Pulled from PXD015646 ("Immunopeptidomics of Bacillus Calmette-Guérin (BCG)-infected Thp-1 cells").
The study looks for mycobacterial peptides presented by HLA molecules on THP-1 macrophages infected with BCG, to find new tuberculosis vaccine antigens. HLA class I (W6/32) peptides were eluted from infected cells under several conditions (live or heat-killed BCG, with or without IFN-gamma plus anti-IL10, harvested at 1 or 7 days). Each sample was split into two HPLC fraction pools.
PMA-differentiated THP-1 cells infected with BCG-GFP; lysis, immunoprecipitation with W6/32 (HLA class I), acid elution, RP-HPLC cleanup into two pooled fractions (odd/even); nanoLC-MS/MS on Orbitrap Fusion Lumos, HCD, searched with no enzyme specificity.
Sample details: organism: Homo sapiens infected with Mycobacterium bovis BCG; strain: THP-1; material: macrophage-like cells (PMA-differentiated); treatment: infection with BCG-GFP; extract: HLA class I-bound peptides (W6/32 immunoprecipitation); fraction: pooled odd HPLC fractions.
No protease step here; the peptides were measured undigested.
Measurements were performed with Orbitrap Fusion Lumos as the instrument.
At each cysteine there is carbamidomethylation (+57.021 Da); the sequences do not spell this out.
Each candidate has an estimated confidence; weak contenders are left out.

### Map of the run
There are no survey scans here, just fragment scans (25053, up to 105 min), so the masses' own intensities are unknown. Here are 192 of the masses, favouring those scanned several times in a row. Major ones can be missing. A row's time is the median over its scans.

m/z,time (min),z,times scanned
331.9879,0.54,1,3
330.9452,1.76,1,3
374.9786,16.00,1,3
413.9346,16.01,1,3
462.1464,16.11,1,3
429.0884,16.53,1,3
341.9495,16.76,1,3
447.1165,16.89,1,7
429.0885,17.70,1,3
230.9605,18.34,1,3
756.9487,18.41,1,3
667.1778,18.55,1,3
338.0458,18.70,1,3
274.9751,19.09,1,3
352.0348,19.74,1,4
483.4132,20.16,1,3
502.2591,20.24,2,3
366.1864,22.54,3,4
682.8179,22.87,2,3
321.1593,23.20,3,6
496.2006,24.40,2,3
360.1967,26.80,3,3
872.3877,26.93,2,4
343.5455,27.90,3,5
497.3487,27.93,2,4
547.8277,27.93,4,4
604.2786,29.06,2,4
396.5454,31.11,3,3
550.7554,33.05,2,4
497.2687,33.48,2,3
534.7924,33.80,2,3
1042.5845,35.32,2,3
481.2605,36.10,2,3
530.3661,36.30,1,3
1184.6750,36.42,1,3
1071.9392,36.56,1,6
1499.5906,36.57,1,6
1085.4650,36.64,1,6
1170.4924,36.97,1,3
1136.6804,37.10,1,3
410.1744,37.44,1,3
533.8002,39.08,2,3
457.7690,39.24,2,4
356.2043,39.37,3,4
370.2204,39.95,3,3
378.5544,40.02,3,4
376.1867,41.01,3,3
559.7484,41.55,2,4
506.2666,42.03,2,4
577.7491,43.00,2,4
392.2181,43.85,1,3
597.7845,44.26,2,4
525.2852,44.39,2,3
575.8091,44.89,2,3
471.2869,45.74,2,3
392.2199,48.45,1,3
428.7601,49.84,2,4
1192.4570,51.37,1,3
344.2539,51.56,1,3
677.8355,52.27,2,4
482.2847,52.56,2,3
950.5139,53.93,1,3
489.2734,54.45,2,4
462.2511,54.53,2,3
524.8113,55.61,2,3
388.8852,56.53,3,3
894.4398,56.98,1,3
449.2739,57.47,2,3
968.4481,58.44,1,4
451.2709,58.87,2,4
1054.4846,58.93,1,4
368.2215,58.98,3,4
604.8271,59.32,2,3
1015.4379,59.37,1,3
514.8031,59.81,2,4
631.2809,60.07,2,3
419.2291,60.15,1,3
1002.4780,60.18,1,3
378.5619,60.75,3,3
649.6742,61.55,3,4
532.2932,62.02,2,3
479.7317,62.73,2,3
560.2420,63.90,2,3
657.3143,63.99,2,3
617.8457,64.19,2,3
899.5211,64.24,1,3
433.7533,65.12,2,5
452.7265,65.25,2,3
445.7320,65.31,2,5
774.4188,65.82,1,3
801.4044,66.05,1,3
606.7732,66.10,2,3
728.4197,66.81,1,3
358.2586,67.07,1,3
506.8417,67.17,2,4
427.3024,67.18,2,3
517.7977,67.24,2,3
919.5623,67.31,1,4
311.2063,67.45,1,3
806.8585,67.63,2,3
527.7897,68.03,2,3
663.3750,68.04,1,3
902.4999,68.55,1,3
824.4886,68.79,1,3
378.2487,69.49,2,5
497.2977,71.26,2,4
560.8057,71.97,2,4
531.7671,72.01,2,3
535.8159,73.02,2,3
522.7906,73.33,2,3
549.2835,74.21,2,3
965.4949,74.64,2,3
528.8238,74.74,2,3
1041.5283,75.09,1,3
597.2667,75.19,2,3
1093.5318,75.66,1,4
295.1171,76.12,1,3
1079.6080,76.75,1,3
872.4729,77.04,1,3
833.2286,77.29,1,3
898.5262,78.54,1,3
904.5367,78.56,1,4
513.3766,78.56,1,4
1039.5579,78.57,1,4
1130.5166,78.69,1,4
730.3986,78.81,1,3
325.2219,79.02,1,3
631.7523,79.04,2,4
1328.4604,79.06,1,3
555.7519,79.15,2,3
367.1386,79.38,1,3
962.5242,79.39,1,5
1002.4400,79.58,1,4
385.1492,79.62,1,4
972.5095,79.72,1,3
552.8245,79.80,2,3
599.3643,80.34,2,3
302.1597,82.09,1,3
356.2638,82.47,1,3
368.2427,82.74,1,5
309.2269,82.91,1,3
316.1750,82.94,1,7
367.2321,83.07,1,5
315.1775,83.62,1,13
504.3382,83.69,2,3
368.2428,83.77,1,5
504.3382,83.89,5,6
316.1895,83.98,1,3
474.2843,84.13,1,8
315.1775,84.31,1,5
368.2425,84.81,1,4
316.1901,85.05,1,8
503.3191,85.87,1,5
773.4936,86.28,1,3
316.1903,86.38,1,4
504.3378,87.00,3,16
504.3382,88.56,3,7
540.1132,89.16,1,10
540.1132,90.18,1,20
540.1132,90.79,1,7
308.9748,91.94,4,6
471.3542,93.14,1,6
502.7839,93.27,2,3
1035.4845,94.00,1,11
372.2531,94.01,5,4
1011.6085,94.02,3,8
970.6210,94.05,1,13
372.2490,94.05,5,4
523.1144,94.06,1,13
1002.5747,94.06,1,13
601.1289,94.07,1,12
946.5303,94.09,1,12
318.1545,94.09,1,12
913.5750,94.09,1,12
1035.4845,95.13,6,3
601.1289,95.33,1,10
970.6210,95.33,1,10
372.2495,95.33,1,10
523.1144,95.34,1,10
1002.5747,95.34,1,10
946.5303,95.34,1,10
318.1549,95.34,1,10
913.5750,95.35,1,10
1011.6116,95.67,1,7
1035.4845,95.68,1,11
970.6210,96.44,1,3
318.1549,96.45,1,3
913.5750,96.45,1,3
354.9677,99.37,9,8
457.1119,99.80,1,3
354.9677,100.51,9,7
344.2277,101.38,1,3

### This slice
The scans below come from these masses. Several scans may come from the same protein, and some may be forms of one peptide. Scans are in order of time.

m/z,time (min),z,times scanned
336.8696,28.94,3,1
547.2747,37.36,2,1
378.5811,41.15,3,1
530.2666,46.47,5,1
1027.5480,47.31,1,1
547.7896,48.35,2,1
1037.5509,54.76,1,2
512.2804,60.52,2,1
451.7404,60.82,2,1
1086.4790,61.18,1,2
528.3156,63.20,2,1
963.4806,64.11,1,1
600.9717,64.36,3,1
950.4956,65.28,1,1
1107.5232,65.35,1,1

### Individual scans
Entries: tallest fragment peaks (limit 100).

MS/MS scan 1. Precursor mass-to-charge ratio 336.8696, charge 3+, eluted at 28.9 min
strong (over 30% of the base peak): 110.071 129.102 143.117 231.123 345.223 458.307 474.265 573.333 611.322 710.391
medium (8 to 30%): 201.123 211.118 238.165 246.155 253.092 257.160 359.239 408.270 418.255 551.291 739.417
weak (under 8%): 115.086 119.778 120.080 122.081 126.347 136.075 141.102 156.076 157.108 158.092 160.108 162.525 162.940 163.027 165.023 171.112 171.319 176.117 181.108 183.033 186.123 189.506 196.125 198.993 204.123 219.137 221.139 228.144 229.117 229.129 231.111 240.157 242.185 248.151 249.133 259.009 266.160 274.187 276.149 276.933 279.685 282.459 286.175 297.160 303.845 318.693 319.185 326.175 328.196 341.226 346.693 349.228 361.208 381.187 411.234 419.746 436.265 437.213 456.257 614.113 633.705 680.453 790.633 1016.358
Peak assignments:
* 274.187 = y2 +RV
* 345.223 = y3 +A
* 458.307 = y4 +I
* 573.333 = y5 +D
* 710.391 = y6 +H
* 419.746 = y7++ +K
* 171.112 = b2 +GL
* 436.265 = b4 +KH
* 551.291 = b5 +D
* 276.149 = b5++
* 257.160 = y2-NH3
* 328.196 = y3-NH3
* 346.693 = y6-H2O++
* 411.234 = y7-NH3++
* 141.102 = b3-H2O++
* 418.255 = b4-H2O
* 143.117 = a2
* 408.270 = a4
* 201.123 = int(DI-CO)
* 228.144 = int(AR)
* 229.117 = int(DI)
* 238.165 = int(KH-CO)
* 242.185 = int(LK)
* 253.092 = int(HD)
* 266.160 = int(KH)
* 341.226 = int(IAR)
* 381.187 = int(KHD)
* 437.213 = int(HDIA)
* 456.257 = int(DIAR)
* 110.071 = imm(H)
Peptide call: GLKHDIARV
Match confidence: confident, 99%
Not ruled out: none found

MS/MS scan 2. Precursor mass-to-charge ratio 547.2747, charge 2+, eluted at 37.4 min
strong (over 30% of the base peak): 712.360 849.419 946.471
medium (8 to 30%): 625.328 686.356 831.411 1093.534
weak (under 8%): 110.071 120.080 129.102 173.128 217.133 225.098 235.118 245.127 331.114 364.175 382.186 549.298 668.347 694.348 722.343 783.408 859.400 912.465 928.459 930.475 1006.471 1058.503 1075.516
Peak assignments:
* 625.328 = y5
* 712.360 = y6 +S
* 849.419 = y7 +H
* 946.471 = y8 +P
* 245.127 = b2 +FP
* 382.186 = b3 +H
* 912.465 = b8
* 694.348 = y6-H2O
* 831.411 = y7-H2O
* 928.459 = y8-H2O
* 364.175 = b3-H2O
* 217.133 = a2
* 1093.534 = prec
* 225.098 = int(HS)
* 235.118 = int(PH)
* 110.071 = imm(H)
* 120.080 = imm(F)
Peptide call: FPHSSSLRY
Match confidence: confident, 99%
Not ruled out: none found

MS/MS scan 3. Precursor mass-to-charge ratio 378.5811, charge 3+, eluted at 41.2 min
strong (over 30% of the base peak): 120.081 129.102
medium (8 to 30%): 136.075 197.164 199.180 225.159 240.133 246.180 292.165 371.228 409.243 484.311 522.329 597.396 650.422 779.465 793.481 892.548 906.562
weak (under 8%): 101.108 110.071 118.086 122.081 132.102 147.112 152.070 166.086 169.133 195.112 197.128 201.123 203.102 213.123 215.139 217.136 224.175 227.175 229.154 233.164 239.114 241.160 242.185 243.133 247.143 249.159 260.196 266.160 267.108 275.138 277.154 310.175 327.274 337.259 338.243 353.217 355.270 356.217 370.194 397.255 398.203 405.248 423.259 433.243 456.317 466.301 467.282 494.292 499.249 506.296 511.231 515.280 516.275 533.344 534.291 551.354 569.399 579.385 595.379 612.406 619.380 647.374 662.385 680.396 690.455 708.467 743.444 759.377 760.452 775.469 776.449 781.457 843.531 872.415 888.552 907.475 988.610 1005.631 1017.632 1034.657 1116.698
Peak assignments:
* 118.086 = y1 +V
* 246.180 = y2 +K
* 409.243 = y3 +Y
* 522.329 = y4 +L
* 650.422 = y5 +K
* 779.465 = y6 +E
* 892.548 = y7 +L
* 1005.631 = y8 +L
* 242.185 = b2 +KL
* 355.270 = b3 +L
* 484.311 = b4 +E
* 612.406 = b5 +K
* 888.552 = b7 +LY
* 229.154 = y2-NH3
* 988.610 = y8-NH3
* 224.175 = b2-H2O
* 225.159 = b2-NH3
* 337.259 = b3-H2O
* 338.243 = b3-NH3
* 169.133 = b3-H2O++
* 466.301 = b4-H2O
* 467.282 = b4-NH3
* 595.379 = b5-NH3
* 708.467 = b6-NH3
* 101.108 = a1
* 327.274 = a3
* 456.317 = a4
* 353.217 = int(LEK-H2O)
* 356.217 = int(LLE)
* 371.228 = int(LEK)
* 405.248 = int(KLY)
* 533.344 = int(KLYK)
* 534.291 = int(EKLY)
* 136.075 = imm(Y)
Peptide call: KLLEKLYKV
Match confidence: confident, 99%
Not ruled out: none found

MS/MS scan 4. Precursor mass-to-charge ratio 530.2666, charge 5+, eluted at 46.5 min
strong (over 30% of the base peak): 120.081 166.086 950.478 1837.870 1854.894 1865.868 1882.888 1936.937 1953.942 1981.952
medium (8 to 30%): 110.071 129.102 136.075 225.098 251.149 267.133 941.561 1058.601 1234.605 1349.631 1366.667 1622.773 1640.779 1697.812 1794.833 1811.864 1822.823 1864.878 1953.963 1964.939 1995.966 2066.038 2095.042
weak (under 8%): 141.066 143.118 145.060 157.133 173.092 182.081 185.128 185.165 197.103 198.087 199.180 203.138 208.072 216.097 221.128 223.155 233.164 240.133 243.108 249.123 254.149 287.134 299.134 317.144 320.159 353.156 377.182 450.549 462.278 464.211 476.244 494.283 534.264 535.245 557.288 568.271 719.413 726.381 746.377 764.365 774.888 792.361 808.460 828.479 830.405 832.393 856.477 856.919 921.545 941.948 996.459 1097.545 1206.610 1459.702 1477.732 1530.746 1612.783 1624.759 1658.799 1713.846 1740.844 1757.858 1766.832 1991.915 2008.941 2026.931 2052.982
Peak assignments:
* 166.086 = y1 +F
* 267.133 = y2 +T
* 225.098 = b2 +SH
* 353.156 = b3 +Q
* 950.478 = b8
* 1097.545 = b9 +F
* 1234.605 = b10 +H
* 1349.631 = b11 +D
* 450.549 = b11+++
* 1477.732 = b12 +K
* 1640.779 = b13 +Y
* 1697.812 = b14 +G
* 1811.864 = b15 +N
* 1882.888 = b16 +A
* 941.948 = b16++
* 1981.952 = b17 +V
* 2095.042 = b18 +L
* 249.123 = y2-H2O
* 320.159 = y3-H2O
* 377.182 = y4-H2O
* 464.211 = y5-H2O
* 535.245 = y6-H2O
* 1622.773 = b13-H2O
* 1794.833 = b15-NH3
* 1864.878 = b16-H2O
* 1865.868 = b16-NH3
* 1964.939 = b17-NH3
* 197.103 = a2
* 1206.610 = a10
* 1612.783 = a13
* 1854.894 = a16
* 1953.963 = a17
* 145.060 = int(SG)
* 157.133 = int(LA-CO)
* 173.092 = int(AT)
* 185.128 = int(LA)
* 198.087 = int(ASG-H2O)
* 216.097 = int(ASG)
* 243.108 = int(GNA)
* 287.134 = int(ASGA)
* 317.144 = int(SGAT)
* 110.071 = imm(H)
* 120.081 = imm(F)
* 136.075 = imm(Y)
Peptide call: SHQKRTPDFHDKYGNAVLASGATF
Match confidence: confident, 99%
Not ruled out: none found

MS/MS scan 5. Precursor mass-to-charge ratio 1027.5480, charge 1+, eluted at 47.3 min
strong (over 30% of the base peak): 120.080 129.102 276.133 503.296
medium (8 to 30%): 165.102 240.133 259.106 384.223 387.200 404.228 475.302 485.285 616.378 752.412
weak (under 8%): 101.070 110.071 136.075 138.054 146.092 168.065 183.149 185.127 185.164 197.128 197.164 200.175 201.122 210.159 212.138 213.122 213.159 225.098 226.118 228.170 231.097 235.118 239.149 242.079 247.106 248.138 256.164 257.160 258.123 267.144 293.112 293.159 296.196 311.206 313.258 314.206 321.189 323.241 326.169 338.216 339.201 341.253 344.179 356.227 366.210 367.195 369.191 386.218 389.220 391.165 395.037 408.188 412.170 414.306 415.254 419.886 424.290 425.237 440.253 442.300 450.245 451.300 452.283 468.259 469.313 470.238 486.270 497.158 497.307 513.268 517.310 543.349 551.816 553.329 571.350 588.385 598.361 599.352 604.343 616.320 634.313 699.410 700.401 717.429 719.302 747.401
Peak assignments:
* 412.170 = y3 +TEY
* 752.412 = y6 +KVI
* 276.133 = b2 +FQ
* 404.228 = b3 +K
* 503.296 = b4 +V
* 616.378 = b5 +I
* 717.429 = b6 +T
* 293.112 = y2-H2O
* 485.285 = b4-H2O
* 486.270 = b4-NH3
* 599.352 = b5-NH3
* 699.410 = b6-H2O
* 700.401 = b6-NH3
* 248.138 = a2
* 475.302 = a4
* 588.385 = a5
* 185.164 = int(VI-CO)
* 200.175 = int(KV-CO)
* 213.159 = int(VI)
* 228.170 = int(KV)
* 231.097 = int(TE)
* 257.160 = int(QK)
* 296.196 = int(VIT-H2O)
* 314.206 = int(VIT)
* 326.169 = int(ITE-H2O)
* 341.253 = int(KVI)
* 344.179 = int(ITE)
* 356.227 = int(QKV)
* 442.300 = int(KVIT)
* 469.313 = int(QKVI)
* 101.070 = imm(Q)
* 120.080 = imm(F)
* 136.075 = imm(Y)
Peptide call: FQKVITEY
Match confidence: confident, 98%
Not ruled out: none found

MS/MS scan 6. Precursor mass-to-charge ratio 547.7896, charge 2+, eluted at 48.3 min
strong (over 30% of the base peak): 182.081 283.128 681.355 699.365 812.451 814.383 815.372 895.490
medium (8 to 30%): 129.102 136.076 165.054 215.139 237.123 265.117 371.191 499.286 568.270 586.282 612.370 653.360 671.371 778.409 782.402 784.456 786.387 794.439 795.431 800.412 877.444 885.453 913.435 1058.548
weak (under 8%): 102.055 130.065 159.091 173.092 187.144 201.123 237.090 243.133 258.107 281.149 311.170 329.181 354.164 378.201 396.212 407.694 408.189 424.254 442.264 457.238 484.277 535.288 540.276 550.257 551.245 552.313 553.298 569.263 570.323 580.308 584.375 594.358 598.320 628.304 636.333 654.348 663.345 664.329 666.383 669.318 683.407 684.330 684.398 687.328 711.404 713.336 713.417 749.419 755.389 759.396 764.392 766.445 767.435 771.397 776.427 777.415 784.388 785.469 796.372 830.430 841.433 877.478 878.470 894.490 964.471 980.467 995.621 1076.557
Peak assignments:
* 182.081 = y1 +Y
* 283.128 = y2 +T
* 396.212 = y3 +I
* 894.490 = y7
* 329.181 = b3 +EAK
* 457.238 = b4 +Q
* 586.282 = b5 +E
* 699.365 = b6 +L
* 812.451 = b7 +I
* 265.117 = y2-H2O
* 378.201 = y3-H2O
* 311.170 = b3-H2O
* 568.270 = b5-H2O
* 681.355 = b6-H2O
* 794.439 = b7-H2O
* 895.490 = b8-H2O
* 102.055 = a1
* 173.092 = a2
* 671.371 = a6
* 784.456 = a7
* 187.144 = int(IT-CO)
* 215.139 = int(IT)
* 243.133 = int(EL)
* 258.107 = int(QE)
* 371.191 = int(QEL)
* 484.277 = int(QELI)
* 499.286 = int(KQEL)
* 136.076 = imm(Y)
Peptide call: EAKQELITY
Match confidence: confident, 99%
Not ruled out: none found

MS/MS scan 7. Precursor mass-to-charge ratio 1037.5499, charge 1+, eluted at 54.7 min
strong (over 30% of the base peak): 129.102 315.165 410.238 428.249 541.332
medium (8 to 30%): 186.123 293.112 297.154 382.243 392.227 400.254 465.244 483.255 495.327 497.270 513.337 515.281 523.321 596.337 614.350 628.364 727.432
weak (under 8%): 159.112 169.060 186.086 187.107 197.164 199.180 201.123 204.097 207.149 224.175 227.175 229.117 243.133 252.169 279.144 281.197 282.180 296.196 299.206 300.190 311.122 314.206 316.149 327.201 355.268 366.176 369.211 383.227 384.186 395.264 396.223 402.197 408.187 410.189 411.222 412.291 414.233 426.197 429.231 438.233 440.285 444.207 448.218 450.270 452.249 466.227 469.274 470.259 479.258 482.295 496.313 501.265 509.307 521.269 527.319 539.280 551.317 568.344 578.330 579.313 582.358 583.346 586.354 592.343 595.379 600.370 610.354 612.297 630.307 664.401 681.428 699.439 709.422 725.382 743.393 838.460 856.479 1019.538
Peak assignments:
* 311.122 = y2 +EY
* 410.189 = y3 +V
* 315.165 = b3 +EGK
* 428.249 = b4 +L
* 541.332 = b5 +I
* 628.364 = b6 +S
* 727.432 = b7 +V
* 856.479 = b8 +E
* 293.112 = y2-H2O
* 410.238 = b4-H2O
* 411.222 = b4-NH3
* 523.321 = b5-H2O
* 610.354 = b6-H2O
* 709.422 = b7-H2O
* 838.460 = b8-H2O
* 400.254 = a4
* 513.337 = a5
* 600.370 = a6
* 699.439 = a7
* 1019.538 = prec-H2O
* 159.112 = int(SV-CO)
* 186.123 = int(GK)
* 187.107 = int(SV)
* 199.180 = int(LI-CO)
* 201.123 = int(IS)
* 227.175 = int(LI)
* 229.117 = int(VE)
* 282.180 = int(ISV-H2O)
* 296.196 = int(LIS-H2O)
* 299.206 = int(GKL)
* 300.190 = int(ISV)
* 314.206 = int(LIS)
* 316.149 = int(SVE)
* 355.268 = int(KLI)
* 412.291 = int(GKLI)
* 429.231 = int(ISVE)
Peptide call: EGKLISVEY
Match confidence: confident, 99%
Not ruled out: none found

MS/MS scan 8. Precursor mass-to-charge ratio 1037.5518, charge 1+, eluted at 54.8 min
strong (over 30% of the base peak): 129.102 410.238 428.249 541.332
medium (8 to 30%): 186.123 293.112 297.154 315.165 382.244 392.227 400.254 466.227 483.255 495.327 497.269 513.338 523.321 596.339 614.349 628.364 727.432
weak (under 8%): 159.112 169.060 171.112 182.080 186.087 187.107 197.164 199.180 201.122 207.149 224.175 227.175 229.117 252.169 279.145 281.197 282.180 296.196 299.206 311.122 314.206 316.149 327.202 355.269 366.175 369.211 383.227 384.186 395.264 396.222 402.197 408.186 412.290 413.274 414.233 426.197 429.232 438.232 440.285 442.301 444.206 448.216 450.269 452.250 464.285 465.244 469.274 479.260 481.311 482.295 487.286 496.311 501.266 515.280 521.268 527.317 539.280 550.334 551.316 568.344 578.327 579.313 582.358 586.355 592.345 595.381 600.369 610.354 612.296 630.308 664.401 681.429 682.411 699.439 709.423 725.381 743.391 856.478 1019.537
Same precursor as scan 7 and at about the same time. The peaks in common include that scan's b3, b4, b5, b6, b7, b8 and y2.
Peak assignments:
* 182.080 = y1 +Y
* 311.122 = y2 +E
* 315.165 = b3 +EGK
* 428.249 = b4 +L
* 541.332 = b5 +I
* 628.364 = b6 +S
* 727.432 = b7 +V
* 856.478 = b8 +E
* 293.112 = y2-H2O
* 410.238 = b4-H2O
* 523.321 = b5-H2O
* 610.354 = b6-H2O
* 709.423 = b7-H2O
* 400.254 = a4
* 513.338 = a5
* 600.369 = a6
* 699.439 = a7
* 1019.537 = prec-H2O
* 296.196 = int(LIS-H2O)
* 299.206 = int(GKL)
* 314.206 = int(LIS)
* 316.149 = int(SVE)
* 355.269 = int(KLI)
* 412.290 = int(GKLI)
* 413.274 = int(LISV)
* 429.232 = int(ISVE)
* 442.301 = int(KLIS)
Peptide call: EGKLISVEY
Match confidence: confident, 99%
Not ruled out: none found

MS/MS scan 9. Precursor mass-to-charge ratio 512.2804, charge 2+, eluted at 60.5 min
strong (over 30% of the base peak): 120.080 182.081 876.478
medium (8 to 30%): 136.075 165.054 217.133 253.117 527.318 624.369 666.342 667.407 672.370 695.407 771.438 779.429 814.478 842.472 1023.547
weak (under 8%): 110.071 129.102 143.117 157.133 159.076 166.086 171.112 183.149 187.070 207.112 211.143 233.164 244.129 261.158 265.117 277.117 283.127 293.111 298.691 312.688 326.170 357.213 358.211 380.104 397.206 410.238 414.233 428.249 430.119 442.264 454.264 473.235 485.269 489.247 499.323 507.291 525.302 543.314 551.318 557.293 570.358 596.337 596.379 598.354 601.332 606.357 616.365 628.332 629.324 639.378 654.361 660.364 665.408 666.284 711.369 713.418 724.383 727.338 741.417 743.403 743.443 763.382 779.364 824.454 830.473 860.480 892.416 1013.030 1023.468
Peak assignments:
* 182.081 = y1 +Y
* 253.117 = y2 +A
* 551.318 = y5 +KAV
* 666.342 = y6 +D
* 779.429 = y7 +L
* 876.478 = y8 +P
* 358.211 = b3 +FPL
* 473.235 = b4 +D
* 601.332 = b5 +K
* 672.370 = b6 +A
* 771.438 = b7 +V
* 842.472 = b8 +A
* 654.361 = b6-H2O
* 217.133 = a2
* 743.443 = a7
* 814.478 = a8
* 1023.547 = prec
* 143.117 = int(AV-CO)
* 171.112 = int(AV)
* 183.149 = int(PL-CO)
* 211.143 = int(PL)
* 244.129 = int(DK)
* 326.170 = int(PLD)
* 357.213 = int(LDK)
* 414.233 = int(DKAV)
* 428.249 = int(LDKA)
* 454.264 = int(PLDK)
* 525.302 = int(PLDKA)
* 624.369 = int(PLDKAV)
* 120.080 = imm(F)
* 136.075 = imm(Y)
Peptide call: FPLDKAVAY
Match confidence: confident, 99%
Not ruled out: none found

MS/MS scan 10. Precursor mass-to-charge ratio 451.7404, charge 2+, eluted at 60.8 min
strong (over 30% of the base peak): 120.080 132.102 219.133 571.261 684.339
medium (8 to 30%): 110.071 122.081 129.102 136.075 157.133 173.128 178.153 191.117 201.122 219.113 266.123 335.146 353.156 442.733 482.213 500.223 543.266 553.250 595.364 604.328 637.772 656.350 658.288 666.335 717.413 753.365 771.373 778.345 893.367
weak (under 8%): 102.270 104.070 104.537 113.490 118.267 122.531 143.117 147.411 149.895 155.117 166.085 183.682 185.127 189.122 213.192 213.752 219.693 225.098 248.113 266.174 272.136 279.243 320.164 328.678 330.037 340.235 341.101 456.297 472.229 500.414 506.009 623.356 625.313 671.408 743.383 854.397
Peak assignments:
* 132.102 = y1 +L
* 219.133 = y2 +S
* 266.123 = b3 +GAH
* 353.156 = b4 +S
* 500.223 = b5 +F
* 571.261 = b6 +A
* 684.339 = b7 +L
* 771.373 = b8 +S
* 201.122 = y2-H2O
* 248.113 = b3-H2O
* 335.146 = b4-H2O
* 482.213 = b5-H2O
* 553.250 = b6-H2O
* 666.335 = b7-H2O
* 753.365 = b8-H2O
* 472.229 = a5
* 543.266 = a6
* 656.350 = a7
* 743.383 = a8
* 442.733 = prec-H2O++
* 157.133 = int(AL-CO)
* 185.127 = int(AL)
* 191.117 = int(FA-CO)
* 219.113 = int(FA)
* 225.098 = int(HS)
* 110.071 = imm(H)
* 120.080 = imm(F)
Peptide call: GAHSFALSL
Match confidence: confident, 99%
Not ruled out: none found

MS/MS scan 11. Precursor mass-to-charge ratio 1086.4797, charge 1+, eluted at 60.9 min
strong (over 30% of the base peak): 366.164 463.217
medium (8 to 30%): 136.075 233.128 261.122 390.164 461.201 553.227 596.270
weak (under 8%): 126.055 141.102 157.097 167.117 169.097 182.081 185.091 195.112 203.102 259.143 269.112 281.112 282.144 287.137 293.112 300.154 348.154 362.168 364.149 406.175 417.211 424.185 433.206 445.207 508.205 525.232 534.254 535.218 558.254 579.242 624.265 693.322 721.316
Peak assignments:
* 182.081 = y1 +Y
* 269.112 = y2 +S
* 366.164 = y3 +P
* 463.217 = y4 +P
* 534.254 = y5 +A
* 261.122 = b2 +YP
* 424.185 = b3 +Y
* 553.227 = b4 +E
* 624.265 = b5 +A
* 721.316 = b6 +P
* 348.154 = y3-H2O
* 445.207 = y4-H2O
* 535.218 = b4-H2O
* 233.128 = a2
* 525.232 = a4
* 596.270 = a5
* 693.322 = a6
* 141.102 = int(AP-CO)
* 157.097 = int(PS-CO)
* 167.117 = int(PP-CO)
* 169.097 = int(AP)
* 185.091 = int(PS)
* 195.112 = int(PP)
* 282.144 = int(PPS)
* 293.112 = int(YE)
* 364.149 = int(YEA)
* 390.164 = int(PYE)
* 461.201 = int(PYEA)
* 558.254 = int(PYEAP)
* 136.075 = imm(Y)
Peptide call: YPYEAPPSY
Match confidence: confident, 99%
Not ruled out: none found

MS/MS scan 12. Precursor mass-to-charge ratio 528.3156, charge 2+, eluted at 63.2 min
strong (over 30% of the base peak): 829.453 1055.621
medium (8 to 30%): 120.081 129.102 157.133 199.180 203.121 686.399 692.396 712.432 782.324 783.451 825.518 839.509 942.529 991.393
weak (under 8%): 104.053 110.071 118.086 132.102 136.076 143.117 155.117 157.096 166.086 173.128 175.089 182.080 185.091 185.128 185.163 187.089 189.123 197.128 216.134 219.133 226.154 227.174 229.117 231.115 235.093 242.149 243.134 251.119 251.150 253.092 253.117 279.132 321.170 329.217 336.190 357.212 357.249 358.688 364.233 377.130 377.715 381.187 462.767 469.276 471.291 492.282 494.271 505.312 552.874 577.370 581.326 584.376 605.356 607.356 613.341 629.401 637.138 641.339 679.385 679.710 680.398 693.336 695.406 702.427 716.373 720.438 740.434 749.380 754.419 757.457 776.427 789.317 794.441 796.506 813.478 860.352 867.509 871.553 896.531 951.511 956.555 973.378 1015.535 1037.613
Peak assignments:
* 132.102 = y1 +L
* 189.123 = y2 +G
* 336.190 = y3 +F
* 577.370 = y5 +KL
* 692.396 = y6 +D
* 829.453 = y7 +H
* 942.529 = y8 +L
* 227.174 = b2 +LL
* 364.233 = b3 +H
* 607.356 = b5 +DK
* 720.438 = b6 +L
* 867.509 = b7 +F
* 462.767 = b8++ +G
* 702.427 = b6-H2O
* 199.180 = a2
* 839.509 = a7
* 1055.621 = prec
* 357.212 = int(DKL)
* 381.187 = int(HDK)
* 494.271 = int(LHDK)
* 110.071 = imm(H)
* 120.081 = imm(F)
Peptide call: LLHDKLFGL
Match confidence: confident, 99%
Not ruled out: none found

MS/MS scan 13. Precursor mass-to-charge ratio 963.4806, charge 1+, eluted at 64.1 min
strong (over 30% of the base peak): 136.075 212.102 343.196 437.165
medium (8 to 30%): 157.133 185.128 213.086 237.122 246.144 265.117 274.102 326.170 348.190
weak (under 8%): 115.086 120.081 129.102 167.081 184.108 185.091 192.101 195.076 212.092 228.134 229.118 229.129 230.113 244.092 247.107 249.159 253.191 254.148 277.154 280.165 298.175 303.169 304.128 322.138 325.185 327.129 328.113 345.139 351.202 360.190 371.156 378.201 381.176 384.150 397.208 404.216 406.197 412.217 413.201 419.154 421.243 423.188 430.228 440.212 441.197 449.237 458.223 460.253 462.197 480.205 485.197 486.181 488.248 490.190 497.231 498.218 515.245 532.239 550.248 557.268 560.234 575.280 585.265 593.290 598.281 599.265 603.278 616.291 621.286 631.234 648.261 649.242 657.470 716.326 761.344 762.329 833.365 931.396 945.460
Peak assignments:
* 246.144 = y2 +NL
* 343.196 = y3 +P
* 458.223 = y4 +D
* 515.245 = y5 +G
* 616.291 = y6 +T
* 185.128 = b2 +AL
* 348.190 = b3 +Y
* 449.237 = b4 +T
* 621.286 = b6 +GD
* 228.134 = y2-H2O
* 325.185 = y3-H2O
* 440.212 = y4-H2O
* 441.197 = y4-NH3
* 497.231 = y5-H2O
* 498.218 = y5-NH3
* 598.281 = y6-H2O
* 599.265 = y6-NH3
* 761.344 = y7-H2O
* 762.329 = y7-NH3
* 488.248 = b5-H2O
* 603.278 = b6-H2O
* 157.133 = a2
* 421.243 = a4
* 593.290 = a6
* 945.460 = prec-H2O
* 184.108 = int(PN-CO)
* 185.091 = int(DP-CO)
* 212.102 = int(PN)
* 213.086 = int(DP)
* 237.122 = int(YT-CO)
* 247.107 = int(YT-H2O)
* 249.159 = int(LY-CO)
* 265.117 = int(YT)
* 274.102 = int(TGD)
* 277.154 = int(LY)
* 304.128 = int(YTG-H2O)
* 322.138 = int(YTG)
* 327.129 = int(DPN)
* 360.190 = int(LYT-H2O)
* 371.156 = int(TGDP)
* 378.201 = int(LYT)
* 384.150 = int(GDPN)
* 437.165 = int(YTGD)
* 136.075 = imm(Y)
Peptide call: ALYTGDPNL
Match confidence: confident, 99%
Not ruled out: none found

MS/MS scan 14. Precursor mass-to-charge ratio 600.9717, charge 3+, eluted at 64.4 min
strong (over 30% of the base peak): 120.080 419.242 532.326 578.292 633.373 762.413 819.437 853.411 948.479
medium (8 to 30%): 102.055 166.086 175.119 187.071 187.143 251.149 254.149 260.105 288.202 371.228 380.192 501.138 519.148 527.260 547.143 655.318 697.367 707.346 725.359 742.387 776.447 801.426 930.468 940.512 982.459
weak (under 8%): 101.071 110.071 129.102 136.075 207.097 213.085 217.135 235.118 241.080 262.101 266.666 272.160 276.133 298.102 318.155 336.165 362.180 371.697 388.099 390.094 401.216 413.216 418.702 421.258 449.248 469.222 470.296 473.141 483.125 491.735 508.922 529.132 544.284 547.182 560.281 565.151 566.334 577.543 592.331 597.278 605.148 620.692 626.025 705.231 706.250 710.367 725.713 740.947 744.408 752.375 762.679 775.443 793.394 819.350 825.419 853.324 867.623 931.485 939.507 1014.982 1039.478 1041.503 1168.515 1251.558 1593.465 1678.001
Peak assignments:
* 175.119 = y1 +R
* 288.202 = y2 +L
* 419.242 = y3 +M
* 532.326 = y4 +I
* 266.666 = y4++
* 633.373 = y5 +T
* 762.413 = y6 +E
* 819.437 = y7 +G
* 948.479 = y8 +E
* 336.165 = b3 +TPH
* 449.248 = b4 +L
* 578.292 = b5 +E
* 725.359 = b6 +F
* 853.411 = b7 +Q
* 982.459 = b8 +E
* 491.735 = b8++
* 1039.478 = b9 +G
* 1168.515 = b10 +E
* 744.408 = y6-H2O
* 801.426 = y7-H2O
* 401.216 = y7-H2O++
* 930.468 = y8-H2O
* 318.155 = b3-H2O
* 560.281 = b5-H2O
* 707.346 = b6-H2O
* 418.702 = b7-NH3++
* 1251.558 = b11-H2O
* 421.258 = a4
* 697.367 = a6
* 825.419 = a7
* 187.071 = int(EG)
* 235.118 = int(PH)
* 251.149 = int(HL)
* 276.133 = int(FQ)
* 362.180 = int(HLE-H2O)
* 380.192 = int(HLE)
* 527.260 = int(HLEF)
* 752.375 = int(PHLEFQ)
* 101.071 = imm(Q)
* 102.055 = imm(E)
* 110.071 = imm(H)
* 120.080 = imm(F)
Peptide call: TPHLEFQEGETIMLR
Match confidence: confident, 99%
Not ruled out: none found

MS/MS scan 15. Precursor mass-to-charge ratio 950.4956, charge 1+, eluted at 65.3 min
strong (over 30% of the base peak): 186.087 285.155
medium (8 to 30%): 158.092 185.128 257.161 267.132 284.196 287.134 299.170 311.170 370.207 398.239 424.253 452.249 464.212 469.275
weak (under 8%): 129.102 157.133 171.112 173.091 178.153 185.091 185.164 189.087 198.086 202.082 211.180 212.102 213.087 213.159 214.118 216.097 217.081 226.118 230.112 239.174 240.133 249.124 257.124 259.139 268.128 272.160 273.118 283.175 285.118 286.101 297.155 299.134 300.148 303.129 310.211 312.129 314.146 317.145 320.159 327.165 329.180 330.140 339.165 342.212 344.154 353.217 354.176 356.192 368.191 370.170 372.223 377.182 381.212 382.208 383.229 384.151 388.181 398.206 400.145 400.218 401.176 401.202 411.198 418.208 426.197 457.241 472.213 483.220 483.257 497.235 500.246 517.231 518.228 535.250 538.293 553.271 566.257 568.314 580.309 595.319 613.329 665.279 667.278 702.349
Peak assignments:
* 267.132 = y2 +TF
* 186.087 = b2 +NA
* 285.155 = b3 +V
* 398.239 = b4 +L
* 469.275 = b5 +A
* 613.329 = b7 +SG
* 249.124 = y2-H2O
* 320.159 = y3-H2O
* 377.182 = y4-H2O
* 464.212 = y5-H2O
* 535.250 = y6-H2O
* 452.249 = b5-NH3
* 538.293 = b6-H2O
* 595.319 = b7-H2O
* 158.092 = a2
* 257.161 = a3
* 198.086 = int(ASG-H2O)
* 212.102 = int(GAT-H2O)
* 216.097 = int(ASG)
* 230.112 = int(GAT)
* 272.160 = int(LAS)
* 284.196 = int(AVL)
* 287.134 = int(ASGA)
* 317.145 = int(SGAT)
* 329.180 = int(LASG)
Peptide call: NAVLASGATF
Match confidence: confident, 99%
Not ruled out: none found

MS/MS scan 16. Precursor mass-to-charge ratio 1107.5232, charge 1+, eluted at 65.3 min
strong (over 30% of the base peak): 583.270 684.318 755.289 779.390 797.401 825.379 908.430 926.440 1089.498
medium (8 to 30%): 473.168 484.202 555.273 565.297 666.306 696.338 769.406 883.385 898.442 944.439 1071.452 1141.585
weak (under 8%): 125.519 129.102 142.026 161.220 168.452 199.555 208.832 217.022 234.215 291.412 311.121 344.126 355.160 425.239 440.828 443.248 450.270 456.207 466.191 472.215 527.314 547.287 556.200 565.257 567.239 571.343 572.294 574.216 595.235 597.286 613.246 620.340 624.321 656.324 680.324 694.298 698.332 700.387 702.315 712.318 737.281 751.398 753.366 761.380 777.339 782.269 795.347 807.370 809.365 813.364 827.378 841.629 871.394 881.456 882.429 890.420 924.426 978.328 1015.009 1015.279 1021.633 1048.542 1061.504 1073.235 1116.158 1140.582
Peak assignments:
* 311.121 = y2 +EY
* 624.321 = y5 +VTL
* 753.366 = y6 +E
* 881.456 = y7 +K
* 355.160 = b3 +(-17.03)-QDK
* 484.202 = b4 +E
* 583.270 = b5 +V
* 684.318 = b6 +T
* 797.401 = b7 +L
* 926.440 = b8 +E
* 466.191 = b4-H2O
* 565.257 = b5-H2O
* 666.306 = b6-H2O
* 779.390 = b7-H2O
* 908.430 = b8-H2O
* 456.207 = a4
* 555.273 = a5
* 656.324 = a6
* 769.406 = a7
* 898.442 = a8
* 1089.498 = prec-H2O
* 443.248 = int(EVTL)
Peptide call: (-17.03)-QDKEVTLEY
Match confidence: confident, 99%
Not ruled out: none found

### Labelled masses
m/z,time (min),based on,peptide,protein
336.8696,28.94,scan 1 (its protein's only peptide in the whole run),GLKHDIARV,CLEC17A (rests on one peptide)
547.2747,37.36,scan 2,FPHSSSLRY,ZNF440
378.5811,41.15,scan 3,KLLEKLYKV,HERC3
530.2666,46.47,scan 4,SHQKRTPDFHDKYGNAVLASGATF,COX7B
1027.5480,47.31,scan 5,FQKVITEY,SND1
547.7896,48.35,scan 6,EAKQELITY,RBM6
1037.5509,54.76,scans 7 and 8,EGKLISVEY,SAMD9L
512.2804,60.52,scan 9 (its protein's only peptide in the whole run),FPLDKAVAY,PPIP5K1 (or a close relative) (rests on one peptide)
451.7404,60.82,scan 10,GAHSFALSL,HERC3 (or a close relative)
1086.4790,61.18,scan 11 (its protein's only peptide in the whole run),YPYEAPPSY,ARRDC1 (rests on one peptide)
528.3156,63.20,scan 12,LLHDKLFGL,NAA35
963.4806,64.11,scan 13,ALYTGDPNL,SH3TC1
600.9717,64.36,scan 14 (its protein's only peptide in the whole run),TPHLEFQEGETIMLR,FCGR2A (rests on one peptide)
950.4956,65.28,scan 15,NAVLASGATF,COX7B
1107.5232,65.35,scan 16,(-17.03)-QDKEVTLEY,RBM6

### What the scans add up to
- Scans 3 and 10: 2 peptides of Probable E3 ubiquitin-protein ligase HERC3 (HERC3, Q15034, Homo sapiens). These scans cover residues 199-207 and 592-600 of its 1050 residues. 1 of the peptides could also come from a close relative.
- Scans 4 and 15: 2 peptides of Cytochrome c oxidase subunit 7B, mitochondrial (COX7B, P24311, Homo sapiens). These scans cover residues 25-48 of its 80 residues.
- Scans 6 and 16: 2 peptides of RNA-binding protein 6 (RBM6, P78332, Homo sapiens). These scans cover residues 525-533 and 567-575 of its 1123 residues.